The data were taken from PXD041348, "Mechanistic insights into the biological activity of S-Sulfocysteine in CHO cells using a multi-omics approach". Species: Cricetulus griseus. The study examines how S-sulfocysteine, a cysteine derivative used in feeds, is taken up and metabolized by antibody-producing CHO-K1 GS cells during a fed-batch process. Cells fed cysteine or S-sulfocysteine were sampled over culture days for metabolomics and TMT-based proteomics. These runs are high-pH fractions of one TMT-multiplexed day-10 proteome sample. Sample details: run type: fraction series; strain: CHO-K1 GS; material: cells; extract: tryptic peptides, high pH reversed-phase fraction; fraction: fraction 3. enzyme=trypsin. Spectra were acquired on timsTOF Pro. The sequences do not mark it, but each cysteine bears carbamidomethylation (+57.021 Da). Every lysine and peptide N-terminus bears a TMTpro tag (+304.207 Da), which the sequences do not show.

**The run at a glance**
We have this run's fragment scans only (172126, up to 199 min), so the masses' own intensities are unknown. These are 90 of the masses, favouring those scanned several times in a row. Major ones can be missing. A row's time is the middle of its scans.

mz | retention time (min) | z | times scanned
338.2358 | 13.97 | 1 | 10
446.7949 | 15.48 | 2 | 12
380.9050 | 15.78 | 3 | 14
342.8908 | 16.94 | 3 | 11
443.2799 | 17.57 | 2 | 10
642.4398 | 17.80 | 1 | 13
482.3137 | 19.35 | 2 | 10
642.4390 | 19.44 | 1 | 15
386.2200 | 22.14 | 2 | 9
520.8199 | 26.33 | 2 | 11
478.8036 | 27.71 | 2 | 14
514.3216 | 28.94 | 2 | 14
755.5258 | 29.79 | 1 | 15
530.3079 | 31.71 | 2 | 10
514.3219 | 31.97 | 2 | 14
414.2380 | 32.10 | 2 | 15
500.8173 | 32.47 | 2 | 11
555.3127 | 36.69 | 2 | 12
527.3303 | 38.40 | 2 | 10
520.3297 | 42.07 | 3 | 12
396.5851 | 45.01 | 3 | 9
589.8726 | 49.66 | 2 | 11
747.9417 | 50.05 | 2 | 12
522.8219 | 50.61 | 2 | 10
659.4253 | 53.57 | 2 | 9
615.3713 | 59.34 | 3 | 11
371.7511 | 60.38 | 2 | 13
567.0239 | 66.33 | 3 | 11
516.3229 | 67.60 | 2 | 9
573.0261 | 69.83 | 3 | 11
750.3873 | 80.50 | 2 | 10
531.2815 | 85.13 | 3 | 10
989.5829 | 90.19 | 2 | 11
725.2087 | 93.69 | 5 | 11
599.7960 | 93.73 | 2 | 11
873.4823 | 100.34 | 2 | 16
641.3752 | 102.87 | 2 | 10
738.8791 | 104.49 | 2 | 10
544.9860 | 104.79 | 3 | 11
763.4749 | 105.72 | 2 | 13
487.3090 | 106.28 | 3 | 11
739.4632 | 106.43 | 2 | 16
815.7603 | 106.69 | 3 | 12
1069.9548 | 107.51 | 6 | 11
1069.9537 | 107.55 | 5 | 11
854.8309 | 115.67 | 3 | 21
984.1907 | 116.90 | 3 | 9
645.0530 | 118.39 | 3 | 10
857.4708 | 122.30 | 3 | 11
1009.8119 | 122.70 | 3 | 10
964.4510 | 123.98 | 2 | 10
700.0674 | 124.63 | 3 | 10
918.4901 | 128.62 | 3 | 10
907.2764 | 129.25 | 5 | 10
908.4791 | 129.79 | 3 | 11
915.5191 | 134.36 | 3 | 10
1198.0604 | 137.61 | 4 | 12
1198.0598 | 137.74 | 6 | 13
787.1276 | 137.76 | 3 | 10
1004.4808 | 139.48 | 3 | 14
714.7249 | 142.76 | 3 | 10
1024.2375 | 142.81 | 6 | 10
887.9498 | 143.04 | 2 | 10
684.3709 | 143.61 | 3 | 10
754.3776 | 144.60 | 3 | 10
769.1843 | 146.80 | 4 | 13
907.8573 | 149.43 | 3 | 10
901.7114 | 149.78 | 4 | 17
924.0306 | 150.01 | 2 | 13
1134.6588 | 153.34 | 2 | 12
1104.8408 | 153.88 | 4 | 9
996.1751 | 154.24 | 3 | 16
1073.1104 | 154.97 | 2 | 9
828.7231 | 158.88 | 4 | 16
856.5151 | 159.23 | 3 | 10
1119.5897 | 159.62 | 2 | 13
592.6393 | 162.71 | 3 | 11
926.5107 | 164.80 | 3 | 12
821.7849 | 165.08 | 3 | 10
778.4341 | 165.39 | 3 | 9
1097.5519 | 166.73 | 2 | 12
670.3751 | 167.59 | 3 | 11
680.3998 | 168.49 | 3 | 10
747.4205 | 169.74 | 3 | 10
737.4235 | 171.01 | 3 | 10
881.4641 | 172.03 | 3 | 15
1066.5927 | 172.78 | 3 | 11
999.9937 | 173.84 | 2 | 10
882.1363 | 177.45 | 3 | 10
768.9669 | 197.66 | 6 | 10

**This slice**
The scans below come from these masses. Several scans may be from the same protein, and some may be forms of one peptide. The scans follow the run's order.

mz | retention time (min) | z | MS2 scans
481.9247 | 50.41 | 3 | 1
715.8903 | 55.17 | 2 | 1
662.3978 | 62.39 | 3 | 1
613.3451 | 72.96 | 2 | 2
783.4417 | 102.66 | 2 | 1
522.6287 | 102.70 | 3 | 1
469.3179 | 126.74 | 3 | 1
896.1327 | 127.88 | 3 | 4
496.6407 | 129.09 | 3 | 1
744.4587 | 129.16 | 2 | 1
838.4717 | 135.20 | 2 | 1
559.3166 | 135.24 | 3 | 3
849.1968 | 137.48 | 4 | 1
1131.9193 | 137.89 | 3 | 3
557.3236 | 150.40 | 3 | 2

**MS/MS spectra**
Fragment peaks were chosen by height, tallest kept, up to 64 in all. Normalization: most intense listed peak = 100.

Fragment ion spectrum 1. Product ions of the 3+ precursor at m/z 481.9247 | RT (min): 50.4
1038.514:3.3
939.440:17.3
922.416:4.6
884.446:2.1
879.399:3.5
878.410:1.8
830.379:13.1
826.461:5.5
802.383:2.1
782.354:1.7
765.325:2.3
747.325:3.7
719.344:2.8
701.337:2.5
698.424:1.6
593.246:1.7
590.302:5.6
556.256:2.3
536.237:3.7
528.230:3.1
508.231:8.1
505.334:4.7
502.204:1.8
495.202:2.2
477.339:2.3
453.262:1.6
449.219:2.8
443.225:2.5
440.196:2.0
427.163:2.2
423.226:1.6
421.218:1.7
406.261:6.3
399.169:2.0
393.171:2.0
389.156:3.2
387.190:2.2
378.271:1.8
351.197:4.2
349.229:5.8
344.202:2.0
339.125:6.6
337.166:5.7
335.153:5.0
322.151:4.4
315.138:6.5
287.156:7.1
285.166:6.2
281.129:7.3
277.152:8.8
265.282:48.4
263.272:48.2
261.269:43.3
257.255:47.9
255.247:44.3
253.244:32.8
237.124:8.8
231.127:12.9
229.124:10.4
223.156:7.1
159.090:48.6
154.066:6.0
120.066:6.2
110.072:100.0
Peak annotations: 110.072 -> imm. H; 159.090 -> imm. W; 285.166 -> y2-H2O+; 378.271 -> a1+; 406.261 -> b1+; 477.339 -> a2+; 505.334 -> b2+; 590.302 -> y4+; 701.337 -> y5-H2O+; 719.344 -> y5+; 802.383 -> y6+; 922.416 -> y7-NH3+; 939.440 -> y7+; 1038.514 -> y8+
Call: TVHT[Dehydrated]EWTQR [long shot]
From: Acylamino-acid-releasing enzyme (Apeh, G3H8F2), if the peptide is right

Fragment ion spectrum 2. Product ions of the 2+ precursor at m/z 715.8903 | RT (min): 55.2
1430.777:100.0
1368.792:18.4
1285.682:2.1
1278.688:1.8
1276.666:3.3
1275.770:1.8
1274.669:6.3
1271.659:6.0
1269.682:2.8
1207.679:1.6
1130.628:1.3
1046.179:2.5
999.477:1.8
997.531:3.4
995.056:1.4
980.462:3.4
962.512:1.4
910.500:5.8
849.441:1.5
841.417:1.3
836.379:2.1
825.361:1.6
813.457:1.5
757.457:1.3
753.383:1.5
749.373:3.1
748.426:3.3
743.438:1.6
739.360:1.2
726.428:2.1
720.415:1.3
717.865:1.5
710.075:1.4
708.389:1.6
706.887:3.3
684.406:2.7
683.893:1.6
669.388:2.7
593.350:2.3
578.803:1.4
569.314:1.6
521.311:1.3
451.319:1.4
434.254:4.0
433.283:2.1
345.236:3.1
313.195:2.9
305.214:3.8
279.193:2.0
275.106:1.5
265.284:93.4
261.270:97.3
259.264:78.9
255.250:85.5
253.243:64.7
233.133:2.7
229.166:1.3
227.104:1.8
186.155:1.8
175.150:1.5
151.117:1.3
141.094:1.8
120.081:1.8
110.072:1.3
Peak annotations: 305.214 -> whole tag; 434.254 -> b1+; 451.319 -> y1+; 669.388 -> y3+; 706.887 -> parent-H2O++; 726.428 -> y4+; 813.457 -> y5+; 849.441 -> b6+; 910.500 -> y6+; 980.462 -> b7+; 997.531 -> y7+; 1430.777 -> parent+
Call: ESPSGSMK [very likely]
From: Acylamino-acid-releasing enzyme (Apeh, G3H8F2)

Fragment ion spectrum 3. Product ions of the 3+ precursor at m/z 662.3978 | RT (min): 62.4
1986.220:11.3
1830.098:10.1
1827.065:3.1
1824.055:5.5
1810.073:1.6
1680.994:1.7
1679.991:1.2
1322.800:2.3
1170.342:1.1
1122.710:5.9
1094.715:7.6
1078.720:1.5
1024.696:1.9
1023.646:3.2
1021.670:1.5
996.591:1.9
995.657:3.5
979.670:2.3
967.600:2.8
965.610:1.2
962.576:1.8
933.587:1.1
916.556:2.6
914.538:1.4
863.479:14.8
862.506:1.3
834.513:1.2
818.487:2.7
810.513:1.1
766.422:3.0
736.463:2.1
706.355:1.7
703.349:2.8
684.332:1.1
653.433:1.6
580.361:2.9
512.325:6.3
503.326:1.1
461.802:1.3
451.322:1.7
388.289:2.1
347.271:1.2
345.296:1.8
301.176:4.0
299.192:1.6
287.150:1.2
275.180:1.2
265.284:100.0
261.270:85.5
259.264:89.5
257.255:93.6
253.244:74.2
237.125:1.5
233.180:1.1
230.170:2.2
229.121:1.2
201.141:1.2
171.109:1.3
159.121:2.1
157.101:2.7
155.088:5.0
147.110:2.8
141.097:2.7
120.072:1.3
Peak annotations: 451.322 -> y1+; 461.802 -> b4++; 503.326 -> b5-H2O++; 512.325 -> b5++; 580.361 -> y2+; 766.422 -> y4+; 863.479 -> y5+; 1023.646 -> b5+; 1094.715 -> a6+; 1122.710 -> b6+
Call: KAGGTVPGEEK [very likely]
From: Acylamino-acid-releasing enzyme (Apeh, G3H8F2)

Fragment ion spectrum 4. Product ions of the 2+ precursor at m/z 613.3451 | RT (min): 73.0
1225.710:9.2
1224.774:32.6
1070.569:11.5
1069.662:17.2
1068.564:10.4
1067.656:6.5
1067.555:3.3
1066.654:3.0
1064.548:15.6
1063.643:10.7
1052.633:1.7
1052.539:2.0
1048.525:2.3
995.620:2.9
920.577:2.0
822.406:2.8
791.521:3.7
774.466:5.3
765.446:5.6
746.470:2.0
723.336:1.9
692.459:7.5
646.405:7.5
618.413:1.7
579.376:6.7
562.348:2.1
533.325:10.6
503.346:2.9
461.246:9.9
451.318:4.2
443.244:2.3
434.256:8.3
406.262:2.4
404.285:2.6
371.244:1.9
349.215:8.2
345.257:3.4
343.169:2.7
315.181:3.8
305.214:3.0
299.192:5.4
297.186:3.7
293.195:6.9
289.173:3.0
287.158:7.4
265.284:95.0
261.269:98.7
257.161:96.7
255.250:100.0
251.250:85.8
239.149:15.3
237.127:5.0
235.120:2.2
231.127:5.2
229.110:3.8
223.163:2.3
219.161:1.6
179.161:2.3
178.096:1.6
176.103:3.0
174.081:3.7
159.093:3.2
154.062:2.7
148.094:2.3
Peak annotations: 231.127 -> y4++; 305.214 -> whole tag; 404.285 -> b1+; 443.244 -> y4-H2O+; 461.246 -> y4+; 503.346 -> b2+; 723.336 -> y6+; 765.446 -> b4+; 822.406 -> y7+
Call: VVFDSAQR [very likely]
From: Acylamino-acid-releasing enzyme (Apeh, G3H8F2)

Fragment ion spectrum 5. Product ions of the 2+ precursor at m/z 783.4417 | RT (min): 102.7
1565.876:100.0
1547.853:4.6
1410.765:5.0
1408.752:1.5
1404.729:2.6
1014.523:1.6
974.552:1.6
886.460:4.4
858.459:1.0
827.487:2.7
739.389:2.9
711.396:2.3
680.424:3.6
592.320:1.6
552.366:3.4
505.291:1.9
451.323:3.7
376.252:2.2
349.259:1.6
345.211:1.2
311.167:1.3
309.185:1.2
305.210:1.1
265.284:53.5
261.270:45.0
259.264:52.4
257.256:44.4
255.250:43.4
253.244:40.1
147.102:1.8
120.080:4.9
Peak annotations: 120.080 -> imm. F; 376.252 -> b1+; 451.323 -> y1+; 505.291 -> b2+; 552.366 -> y2+; 592.320 -> b3+; 680.424 -> y3+; 711.396 -> a4+; 739.389 -> b4+; 827.487 -> y4+; 886.460 -> b5+; 974.552 -> y5+; 1014.523 -> b6+; 1565.876 -> parent+
Call: AESFFQTK [very likely]
From: Acylamino-acid-releasing enzyme (Apeh, G3H8F2)

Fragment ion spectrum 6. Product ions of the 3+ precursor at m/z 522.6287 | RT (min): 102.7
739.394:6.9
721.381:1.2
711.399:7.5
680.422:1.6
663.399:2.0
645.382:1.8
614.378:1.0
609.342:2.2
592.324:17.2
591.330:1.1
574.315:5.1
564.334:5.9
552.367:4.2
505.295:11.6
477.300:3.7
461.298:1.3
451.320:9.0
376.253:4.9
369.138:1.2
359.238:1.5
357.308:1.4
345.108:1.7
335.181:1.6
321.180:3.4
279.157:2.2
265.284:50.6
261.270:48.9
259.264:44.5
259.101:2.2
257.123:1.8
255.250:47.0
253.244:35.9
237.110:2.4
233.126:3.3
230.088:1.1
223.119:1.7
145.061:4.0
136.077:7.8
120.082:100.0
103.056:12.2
The same neutral mass as scan 5, at another charge and at about the same time. The peaks in common include scan 5's b1+, b2+, b3+, b4+, y1+, y2+ and y3+.
Peak annotations: 120.082 -> imm. F; 376.253 -> b1+; 451.320 -> y1+; 477.300 -> a2+; 505.295 -> b2+; 552.367 -> y2+; 564.334 -> a3+; 574.315 -> b3-H2O+; 592.324 -> b3+; 663.399 -> y3-NH3+; 680.422 -> y3+; 711.399 -> a4+; 721.381 -> b4-H2O+; 739.394 -> b4+
Call: AESFFQTK [near certain]
From: Acylamino-acid-releasing enzyme (Apeh, G3H8F2)

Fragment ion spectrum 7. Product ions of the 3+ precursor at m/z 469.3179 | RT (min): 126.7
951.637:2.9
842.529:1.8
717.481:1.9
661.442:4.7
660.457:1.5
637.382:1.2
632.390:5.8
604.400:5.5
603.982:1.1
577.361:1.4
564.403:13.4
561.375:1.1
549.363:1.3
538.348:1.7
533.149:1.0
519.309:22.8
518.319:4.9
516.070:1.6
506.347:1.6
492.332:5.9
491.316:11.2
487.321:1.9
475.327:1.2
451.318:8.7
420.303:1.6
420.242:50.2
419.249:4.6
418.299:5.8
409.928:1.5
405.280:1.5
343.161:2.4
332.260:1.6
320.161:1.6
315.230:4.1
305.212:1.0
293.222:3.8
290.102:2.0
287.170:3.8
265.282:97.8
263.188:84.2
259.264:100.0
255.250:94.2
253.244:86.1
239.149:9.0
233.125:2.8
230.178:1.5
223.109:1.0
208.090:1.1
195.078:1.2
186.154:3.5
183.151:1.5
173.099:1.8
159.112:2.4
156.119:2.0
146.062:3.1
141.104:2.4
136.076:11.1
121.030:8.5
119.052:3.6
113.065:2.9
Peak annotations: 305.212 -> whole tag; 420.242 -> b1+; 451.318 -> y1+; 491.316 -> a2+; 519.309 -> b2+; 564.403 -> y2+; 604.400 -> a3+; 632.390 -> b3+; 842.529 -> b5+
Call: DVLLPLK [long shot] or DVLIPLK [long shot]
From: Ubiquitin-conjugating enzyme E2 J1 (Ube2j1, A0A8C2LYV4), if the peptide is right

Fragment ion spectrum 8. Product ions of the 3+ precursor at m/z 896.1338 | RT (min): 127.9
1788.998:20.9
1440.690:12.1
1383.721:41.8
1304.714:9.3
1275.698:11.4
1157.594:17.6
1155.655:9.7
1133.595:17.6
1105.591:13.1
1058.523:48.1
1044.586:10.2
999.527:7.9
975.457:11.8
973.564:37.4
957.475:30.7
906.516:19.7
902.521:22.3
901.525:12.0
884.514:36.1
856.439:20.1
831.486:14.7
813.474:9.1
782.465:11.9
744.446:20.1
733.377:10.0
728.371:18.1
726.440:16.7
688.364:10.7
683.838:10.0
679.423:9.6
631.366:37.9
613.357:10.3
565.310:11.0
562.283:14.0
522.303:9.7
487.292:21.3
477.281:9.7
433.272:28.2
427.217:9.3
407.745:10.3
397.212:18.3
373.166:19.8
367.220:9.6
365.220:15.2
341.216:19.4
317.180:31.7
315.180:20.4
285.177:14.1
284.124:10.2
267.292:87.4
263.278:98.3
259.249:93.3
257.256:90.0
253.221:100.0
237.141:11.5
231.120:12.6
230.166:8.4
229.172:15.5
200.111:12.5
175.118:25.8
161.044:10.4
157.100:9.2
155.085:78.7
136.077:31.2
Peak annotations: 136.077 -> imm. Y; 175.118 -> y1+; 284.124 -> int. GPE; 427.217 -> int. PEVT; 433.272 -> b1+; 565.310 -> y5+; 613.357 -> b3-H2O+; 631.366 -> b3+; 683.838 -> y12-NH3++; 726.440 -> b4-H2O+; 728.371 -> y6+; 744.446 -> b4+; 813.474 -> b5-H2O+; 831.486 -> b5+; 856.439 -> y7+; 884.514 -> b6-H2O+; 902.521 -> b6+; 957.475 -> y8+; 973.564 -> b7+; 1058.523 -> y9+; 1105.591 -> a8+; 1133.595 -> b8+; 1157.594 -> y10+; 1383.721 -> b11-NH3+; 1440.690 -> y13+
Call: QPTLSAACLGPEVTTQYGGLYR [near certain]
From: Acylamino-acid-releasing enzyme (Apeh, G3H8F2)

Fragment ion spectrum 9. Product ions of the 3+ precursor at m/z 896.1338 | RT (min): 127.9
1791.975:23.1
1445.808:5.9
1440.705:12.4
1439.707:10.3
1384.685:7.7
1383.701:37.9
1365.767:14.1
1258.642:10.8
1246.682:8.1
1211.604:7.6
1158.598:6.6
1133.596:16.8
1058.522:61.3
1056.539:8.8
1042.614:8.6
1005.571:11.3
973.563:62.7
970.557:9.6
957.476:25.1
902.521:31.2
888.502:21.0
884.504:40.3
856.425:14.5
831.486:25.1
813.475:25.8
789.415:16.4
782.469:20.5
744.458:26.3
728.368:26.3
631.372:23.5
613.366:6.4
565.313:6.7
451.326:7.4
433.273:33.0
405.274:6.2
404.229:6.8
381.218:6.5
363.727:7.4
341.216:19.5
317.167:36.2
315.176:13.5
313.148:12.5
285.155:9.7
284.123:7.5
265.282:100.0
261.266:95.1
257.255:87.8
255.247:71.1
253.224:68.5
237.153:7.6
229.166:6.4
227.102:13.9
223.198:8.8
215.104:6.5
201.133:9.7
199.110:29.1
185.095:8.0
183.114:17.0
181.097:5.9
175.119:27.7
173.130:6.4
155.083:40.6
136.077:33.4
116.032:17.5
Same precursor as scan 8 and at about the same time. Shared peaks include scan 8's b8+, y1+, y5+, y6+, y7+, y8+, y9+ and y13+.
Peak annotations: 136.077 -> imm. Y; 175.119 -> y1+; 284.123 -> int. GPE; 405.274 -> a1+; 433.273 -> b1+; 565.313 -> y5+; 613.366 -> b3-H2O+; 631.372 -> b3+; 728.368 -> y6+; 744.458 -> b4+; 813.475 -> b5-H2O+; 831.486 -> b5+; 856.425 -> y7+; 884.504 -> b6-H2O+; 902.521 -> b6+; 957.476 -> y8+; 973.563 -> b7+; 1058.522 -> y9+; 1133.596 -> b8+; 1246.682 -> b9+; 1383.701 -> y12+; 1440.705 -> y13+
Call: QPTLSAACLGPEVTTQYGGLYR [near certain]
From: Acylamino-acid-releasing enzyme (Apeh, G3H8F2)

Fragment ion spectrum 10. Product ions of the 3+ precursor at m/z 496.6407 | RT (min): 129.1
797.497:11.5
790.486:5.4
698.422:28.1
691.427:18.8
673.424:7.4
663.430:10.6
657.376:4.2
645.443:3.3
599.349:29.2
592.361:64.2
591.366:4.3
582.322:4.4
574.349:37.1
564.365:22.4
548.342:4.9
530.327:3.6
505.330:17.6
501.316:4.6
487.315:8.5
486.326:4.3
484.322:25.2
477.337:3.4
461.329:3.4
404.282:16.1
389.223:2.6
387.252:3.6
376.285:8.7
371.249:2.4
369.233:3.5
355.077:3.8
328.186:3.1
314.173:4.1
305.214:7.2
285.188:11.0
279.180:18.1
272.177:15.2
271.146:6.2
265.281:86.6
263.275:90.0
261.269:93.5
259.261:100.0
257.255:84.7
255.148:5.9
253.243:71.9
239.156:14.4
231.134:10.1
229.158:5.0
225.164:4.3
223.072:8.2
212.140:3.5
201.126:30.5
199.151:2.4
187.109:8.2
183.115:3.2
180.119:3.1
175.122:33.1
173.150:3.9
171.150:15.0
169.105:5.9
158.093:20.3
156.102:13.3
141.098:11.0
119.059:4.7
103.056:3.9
Peak annotations: 158.093 -> y1-NH3+; 175.122 -> y1+; 255.148 -> y2-NH3+; 272.177 -> y2+; 305.214 -> whole tag; 314.173 -> int. VVD; 328.186 -> int. VDI; 376.285 -> a1+; 404.282 -> b1+; 477.337 -> a2+; 484.322 -> y4+; 487.315 -> b2-H2O+; 505.330 -> b2+; 564.365 -> a3+; 574.349 -> b3-H2O+; 582.322 -> y5-NH3+; 592.361 -> b3+; 599.349 -> y5+; 663.430 -> a4+; 673.424 -> b4-H2O+; 691.427 -> b4+; 698.422 -> y6+; 790.486 -> b5+; 797.497 -> y7+
Call: VTSVVVDIVPR [near certain]
From: Acylamino-acid-releasing enzyme (Apeh, G3H8F2)

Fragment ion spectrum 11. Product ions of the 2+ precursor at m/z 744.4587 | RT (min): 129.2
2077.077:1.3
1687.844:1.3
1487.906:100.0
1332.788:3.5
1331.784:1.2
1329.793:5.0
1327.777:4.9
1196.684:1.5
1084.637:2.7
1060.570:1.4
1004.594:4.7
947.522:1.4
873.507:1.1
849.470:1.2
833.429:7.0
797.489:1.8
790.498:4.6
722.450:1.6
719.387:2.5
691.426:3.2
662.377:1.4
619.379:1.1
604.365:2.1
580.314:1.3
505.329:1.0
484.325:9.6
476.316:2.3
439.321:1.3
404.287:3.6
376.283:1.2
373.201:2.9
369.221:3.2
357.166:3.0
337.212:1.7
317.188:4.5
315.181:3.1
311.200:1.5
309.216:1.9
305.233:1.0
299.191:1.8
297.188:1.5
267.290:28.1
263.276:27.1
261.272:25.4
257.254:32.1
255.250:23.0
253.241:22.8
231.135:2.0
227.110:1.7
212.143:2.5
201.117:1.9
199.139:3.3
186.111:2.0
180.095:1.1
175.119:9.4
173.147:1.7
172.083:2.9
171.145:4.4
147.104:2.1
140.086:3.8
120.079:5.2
The same neutral mass as scan 10, in a different charge state and at about the same time. Recurring here: scan 10's b1+, b2+, b4+, b5+, y1+, y4+ and y7+.
Peak annotations: 175.119 -> y1+; 404.287 -> b1+; 484.325 -> y4+; 505.329 -> b2+; 691.426 -> b4+; 790.498 -> b5+; 797.489 -> y7+; 1004.594 -> b7+; 1084.637 -> y10+; 1487.906 -> parent+
Call: VTSVVVDIVPR [very likely]
From: Acylamino-acid-releasing enzyme (Apeh, G3H8F2)

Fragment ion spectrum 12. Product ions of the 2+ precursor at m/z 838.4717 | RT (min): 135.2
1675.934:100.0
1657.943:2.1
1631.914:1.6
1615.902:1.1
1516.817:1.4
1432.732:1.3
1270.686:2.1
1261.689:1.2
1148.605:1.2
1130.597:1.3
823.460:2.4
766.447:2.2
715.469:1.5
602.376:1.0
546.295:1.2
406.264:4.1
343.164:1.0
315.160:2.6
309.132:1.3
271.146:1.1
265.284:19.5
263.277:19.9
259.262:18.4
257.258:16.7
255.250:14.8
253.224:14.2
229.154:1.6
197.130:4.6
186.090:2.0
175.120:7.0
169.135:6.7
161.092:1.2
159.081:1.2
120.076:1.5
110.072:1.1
Peak annotations: 175.120 -> y1+; 406.264 -> b1+; 715.469 -> b4+; 1270.686 -> y11+; 1675.934 -> parent+
Call: TPVLLMLGQEDR [very likely]
From: Acylamino-acid-releasing enzyme (Apeh, G3H8F2)

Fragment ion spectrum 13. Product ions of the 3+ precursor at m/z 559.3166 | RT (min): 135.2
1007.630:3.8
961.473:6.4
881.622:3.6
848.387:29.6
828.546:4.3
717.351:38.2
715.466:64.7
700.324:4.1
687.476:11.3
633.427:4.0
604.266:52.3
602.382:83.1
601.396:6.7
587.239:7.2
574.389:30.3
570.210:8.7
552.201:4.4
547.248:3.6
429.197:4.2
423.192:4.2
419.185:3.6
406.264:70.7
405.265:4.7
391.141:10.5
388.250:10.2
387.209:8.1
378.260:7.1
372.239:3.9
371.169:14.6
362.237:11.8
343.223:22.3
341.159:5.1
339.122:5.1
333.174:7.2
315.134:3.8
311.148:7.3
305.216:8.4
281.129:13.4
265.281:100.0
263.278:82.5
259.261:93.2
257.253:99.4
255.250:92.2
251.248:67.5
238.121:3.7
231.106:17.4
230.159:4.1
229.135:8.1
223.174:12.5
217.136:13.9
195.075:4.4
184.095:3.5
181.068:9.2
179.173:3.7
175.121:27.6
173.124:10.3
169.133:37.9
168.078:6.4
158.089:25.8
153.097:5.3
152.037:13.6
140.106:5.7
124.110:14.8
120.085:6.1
Same neutral mass as scan 12, in a different charge state and at about the same time. Recurring here: that scan's b1+, b4+ and y1+.
Peak annotations: 175.121 -> y1+; 305.216 -> whole tag; 378.260 -> a1+; 406.264 -> b1+; 419.185 -> y3+; 547.248 -> y4+; 574.389 -> a3+; 587.239 -> y5-NH3+; 602.382 -> b3+; 604.266 -> y5+; 687.476 -> a4+; 700.324 -> y6-NH3+; 715.466 -> b4+; 717.351 -> y6+; 828.546 -> b5+; 848.387 -> y7+; 961.473 -> y8+
Call: TPVLLMLGQEDR [near certain]
From: Acylamino-acid-releasing enzyme (Apeh, G3H8F2)

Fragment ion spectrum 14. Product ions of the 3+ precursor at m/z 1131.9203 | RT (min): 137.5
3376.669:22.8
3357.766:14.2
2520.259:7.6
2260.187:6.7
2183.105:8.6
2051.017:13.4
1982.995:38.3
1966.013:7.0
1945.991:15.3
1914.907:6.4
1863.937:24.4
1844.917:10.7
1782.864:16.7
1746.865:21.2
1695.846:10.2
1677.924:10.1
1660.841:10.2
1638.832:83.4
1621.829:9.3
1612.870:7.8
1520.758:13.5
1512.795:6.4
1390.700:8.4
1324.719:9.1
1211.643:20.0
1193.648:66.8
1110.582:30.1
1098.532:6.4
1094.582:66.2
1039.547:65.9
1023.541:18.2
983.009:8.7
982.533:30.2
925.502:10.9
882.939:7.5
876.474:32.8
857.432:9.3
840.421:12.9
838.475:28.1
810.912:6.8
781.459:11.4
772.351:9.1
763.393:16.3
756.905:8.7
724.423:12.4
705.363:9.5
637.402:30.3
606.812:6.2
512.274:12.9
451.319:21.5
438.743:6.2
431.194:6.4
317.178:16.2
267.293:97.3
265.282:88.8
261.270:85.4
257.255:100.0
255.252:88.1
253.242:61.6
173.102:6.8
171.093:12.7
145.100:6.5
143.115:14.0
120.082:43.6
Peak annotations: 120.082 -> imm. F; 451.319 -> y1+; 637.402 -> y2+; 724.423 -> y3+; 756.905 -> y13++; 763.393 -> b4+; 781.459 -> y4+; 838.475 -> y5+; 876.474 -> b5+; 925.502 -> y6+; 982.533 -> y7+; 1023.541 -> b6+; 1039.547 -> y8+; 1094.582 -> b7+; 1110.582 -> y9+; 1193.648 -> b8+; 1211.643 -> y10+; 1324.719 -> y11+; 1512.795 -> y13+; 1520.758 -> b11-NH3+; 1638.832 -> b12+; 1695.846 -> b13+; 1782.864 -> b14+; 1863.937 -> b15-H2O+; 1982.995 -> b16+; 2183.105 -> b18+
Call: SQQDLFAVDTQTGSVTSLTAGGSGGSWK [near certain]
From: Acylamino-acid-releasing enzyme (Apeh, G3H8F2)

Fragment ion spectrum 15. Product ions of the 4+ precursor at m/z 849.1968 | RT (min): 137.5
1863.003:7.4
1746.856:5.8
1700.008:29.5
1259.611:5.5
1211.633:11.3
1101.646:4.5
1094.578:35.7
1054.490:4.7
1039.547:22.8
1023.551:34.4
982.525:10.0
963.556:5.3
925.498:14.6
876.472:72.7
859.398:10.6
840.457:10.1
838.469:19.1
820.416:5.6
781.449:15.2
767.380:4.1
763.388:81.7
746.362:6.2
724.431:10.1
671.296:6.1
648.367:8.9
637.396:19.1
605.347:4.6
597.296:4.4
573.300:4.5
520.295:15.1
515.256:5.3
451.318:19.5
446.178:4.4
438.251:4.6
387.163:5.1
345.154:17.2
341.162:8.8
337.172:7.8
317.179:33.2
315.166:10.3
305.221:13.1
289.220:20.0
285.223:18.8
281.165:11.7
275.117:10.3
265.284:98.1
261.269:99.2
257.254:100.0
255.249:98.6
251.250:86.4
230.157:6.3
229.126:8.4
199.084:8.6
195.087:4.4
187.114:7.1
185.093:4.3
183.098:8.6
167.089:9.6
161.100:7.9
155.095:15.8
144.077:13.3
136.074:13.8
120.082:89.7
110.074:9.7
The same neutral mass as scan 14, in a different charge state and at about the same time. Recurring here: that scan's y2+, y3+, y4+, y5+, y6+, y7+, y8+ and y10+.
Peak annotations: 120.082 -> imm. F; 451.318 -> y1+; 637.396 -> y2+; 648.367 -> b3+; 724.431 -> y3+; 746.362 -> b4-NH3+; 763.388 -> b4+; 781.449 -> y4+; 838.469 -> y5+; 876.472 -> b5+; 925.498 -> y6+; 982.525 -> y7+; 1023.551 -> b6+; 1039.547 -> y8+; 1094.578 -> b7+; 1211.633 -> y10+
Call: SQQDLFAVDTQTGSVTSLTAGGSGGSWK [very likely]
From: Acylamino-acid-releasing enzyme (Apeh, G3H8F2)

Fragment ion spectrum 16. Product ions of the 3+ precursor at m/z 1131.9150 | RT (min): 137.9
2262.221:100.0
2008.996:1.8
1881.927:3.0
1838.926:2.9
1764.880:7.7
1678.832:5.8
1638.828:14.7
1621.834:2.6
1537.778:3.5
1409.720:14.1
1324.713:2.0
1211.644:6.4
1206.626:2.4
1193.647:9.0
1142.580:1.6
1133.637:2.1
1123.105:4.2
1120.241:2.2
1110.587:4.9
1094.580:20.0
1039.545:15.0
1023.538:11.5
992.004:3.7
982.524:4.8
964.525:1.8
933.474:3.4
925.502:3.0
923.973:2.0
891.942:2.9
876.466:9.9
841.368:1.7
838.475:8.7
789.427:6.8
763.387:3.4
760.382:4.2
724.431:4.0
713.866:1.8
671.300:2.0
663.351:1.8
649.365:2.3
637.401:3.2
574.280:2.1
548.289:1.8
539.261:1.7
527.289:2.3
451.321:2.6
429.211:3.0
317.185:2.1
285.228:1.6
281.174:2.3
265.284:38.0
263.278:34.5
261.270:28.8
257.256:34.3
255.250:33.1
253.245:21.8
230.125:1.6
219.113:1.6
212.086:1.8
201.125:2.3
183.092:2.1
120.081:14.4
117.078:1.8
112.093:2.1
The same precursor as scan 14 and at about the same time. Shared peaks include that scan's y3+, y5+, y6+, y7+, y8+, y9+, y10+ and y11+.
Peak annotations: 120.081 -> imm. F; 451.321 -> y1+; 637.401 -> y2+; 724.431 -> y3+; 763.387 -> b4+; 838.475 -> y5+; 876.466 -> b5+; 925.502 -> y6+; 964.525 -> y7-H2O+; 982.524 -> y7+; 1023.538 -> b6+; 1039.545 -> y8+; 1094.580 -> b7+; 1110.587 -> y9+; 1193.647 -> b8+; 1211.644 -> y10+; 1324.713 -> y11+; 1409.720 -> b10+; 1537.778 -> b11+; 1638.828 -> b12+; 1678.832 -> b13-NH3+; 1764.880 -> b14-H2O+; 1838.926 -> y17-H2O+; 1881.927 -> b15+
Call: SQQDLFAVDTQTGSVTSLTAGGSGGSWK [near certain]
From: Acylamino-acid-releasing enzyme (Apeh, G3H8F2)

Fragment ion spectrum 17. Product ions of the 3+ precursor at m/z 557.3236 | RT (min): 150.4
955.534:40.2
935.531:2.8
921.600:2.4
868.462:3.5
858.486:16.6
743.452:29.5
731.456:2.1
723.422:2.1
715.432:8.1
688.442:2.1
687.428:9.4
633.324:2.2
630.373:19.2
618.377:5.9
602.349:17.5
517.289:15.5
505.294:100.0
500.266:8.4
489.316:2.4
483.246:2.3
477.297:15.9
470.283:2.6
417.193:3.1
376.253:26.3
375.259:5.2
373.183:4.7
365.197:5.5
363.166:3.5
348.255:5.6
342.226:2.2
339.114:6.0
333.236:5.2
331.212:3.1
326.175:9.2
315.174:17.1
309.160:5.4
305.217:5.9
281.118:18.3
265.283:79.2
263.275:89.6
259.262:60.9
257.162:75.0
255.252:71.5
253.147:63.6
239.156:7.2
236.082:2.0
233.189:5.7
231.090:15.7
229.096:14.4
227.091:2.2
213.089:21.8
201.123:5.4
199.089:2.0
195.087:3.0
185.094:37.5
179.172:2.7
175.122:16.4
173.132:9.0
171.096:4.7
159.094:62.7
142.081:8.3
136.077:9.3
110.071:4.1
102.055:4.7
Peak annotations: 102.055 -> imm. E; 159.094 -> imm. W; 175.122 -> y1+; 185.094 -> int. PD-CO; 213.089 -> int. PD; 257.162 -> y2-NH3+; 305.217 -> whole tag; 331.212 -> y3+; 348.255 -> a1+; 376.253 -> b1+; 477.297 -> a2+; 500.266 -> y4-NH3+; 505.294 -> b2+; 517.289 -> y4+; 602.349 -> b3+; 630.373 -> y5+; 715.432 -> b4+; 743.452 -> y6+; 858.486 -> y7+; 955.534 -> y8+
Call: AEPIPDILWGVR [near certain]
From: Acylamino-acid-releasing enzyme (Apeh, G3H8F2)

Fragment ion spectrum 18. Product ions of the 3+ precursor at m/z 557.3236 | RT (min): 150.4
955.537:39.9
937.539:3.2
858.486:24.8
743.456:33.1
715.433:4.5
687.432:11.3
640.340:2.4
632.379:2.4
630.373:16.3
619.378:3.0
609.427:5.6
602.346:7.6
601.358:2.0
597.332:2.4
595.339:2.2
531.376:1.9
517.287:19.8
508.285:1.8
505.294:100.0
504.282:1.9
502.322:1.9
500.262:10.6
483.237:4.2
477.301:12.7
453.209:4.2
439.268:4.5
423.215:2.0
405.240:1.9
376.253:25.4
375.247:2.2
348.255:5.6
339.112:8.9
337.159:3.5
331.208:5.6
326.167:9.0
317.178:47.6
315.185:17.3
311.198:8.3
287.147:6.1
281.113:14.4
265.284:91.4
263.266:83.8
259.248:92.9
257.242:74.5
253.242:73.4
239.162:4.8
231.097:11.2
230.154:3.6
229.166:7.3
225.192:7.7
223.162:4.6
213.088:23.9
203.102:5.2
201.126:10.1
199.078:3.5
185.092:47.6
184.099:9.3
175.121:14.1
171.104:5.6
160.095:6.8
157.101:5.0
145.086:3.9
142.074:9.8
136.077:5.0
Same precursor as scan 17 and at about the same time. Shared peaks include scan 17's b4+, y1+, y3+, y4+, y5+, y6+, y7+ and y8+.
Peak annotations: 175.121 -> y1+; 331.208 -> y3+; 348.255 -> a1+; 376.253 -> b1+; 477.301 -> a2+; 500.262 -> y4-NH3+; 505.294 -> b2+; 517.287 -> y4+; 602.346 -> b3+; 630.373 -> y5+; 687.432 -> a4+; 715.433 -> b4+; 743.456 -> y6+; 858.486 -> y7+; 937.539 -> y8-H2O+; 955.537 -> y8+
Call: AEPIPDILWGVR [near certain]
From: Acylamino-acid-releasing enzyme (Apeh, G3H8F2)

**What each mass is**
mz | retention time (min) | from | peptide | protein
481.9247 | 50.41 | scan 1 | TVHT[Dehydrated]EWTQR (only a guess) | Apeh, if the peptide is right
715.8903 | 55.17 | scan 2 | ESPSGSMK | Apeh
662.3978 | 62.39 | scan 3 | KAGGTVPGEEK | Apeh
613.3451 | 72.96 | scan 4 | VVFDSAQR | Apeh
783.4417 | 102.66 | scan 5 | AESFFQTK | Apeh
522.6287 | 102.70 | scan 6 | AESFFQTK | Apeh
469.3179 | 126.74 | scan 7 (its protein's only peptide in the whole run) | DVLLPLK (only a guess) | Ube2j1, if the peptide is right (rests on one peptide)
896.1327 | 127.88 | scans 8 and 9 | QPTLSAACLGPEVTTQYGGLYR | Apeh
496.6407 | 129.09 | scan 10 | VTSVVVDIVPR | Apeh
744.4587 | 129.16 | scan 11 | VTSVVVDIVPR | Apeh
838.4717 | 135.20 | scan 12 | TPVLLMLGQEDR | Apeh
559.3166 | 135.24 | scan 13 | TPVLLMLGQEDR | Apeh
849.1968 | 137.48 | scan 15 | SQQDLFAVDTQTGSVTSLTAGGSGGSWK | Apeh
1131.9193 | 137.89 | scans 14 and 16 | SQQDLFAVDTQTGSVTSLTAGGSGGSWK | Apeh
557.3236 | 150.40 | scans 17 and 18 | AEPIPDILWGVR | Apeh

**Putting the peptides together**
- Scans 2, 3, 4, 5, 6, 8, 9, 10, 11, 12, 13, 14, 15, 16, 17 and 18: 9 peptides of Acylamino-acid-releasing enzyme (Apeh, G3H8F2). These scans cover residues 23-44, 96-103, 108-118, 173-180, 340-350, 376-411, 455-466 and 665-676 of its 732 residues. Scan 1 may belong here too.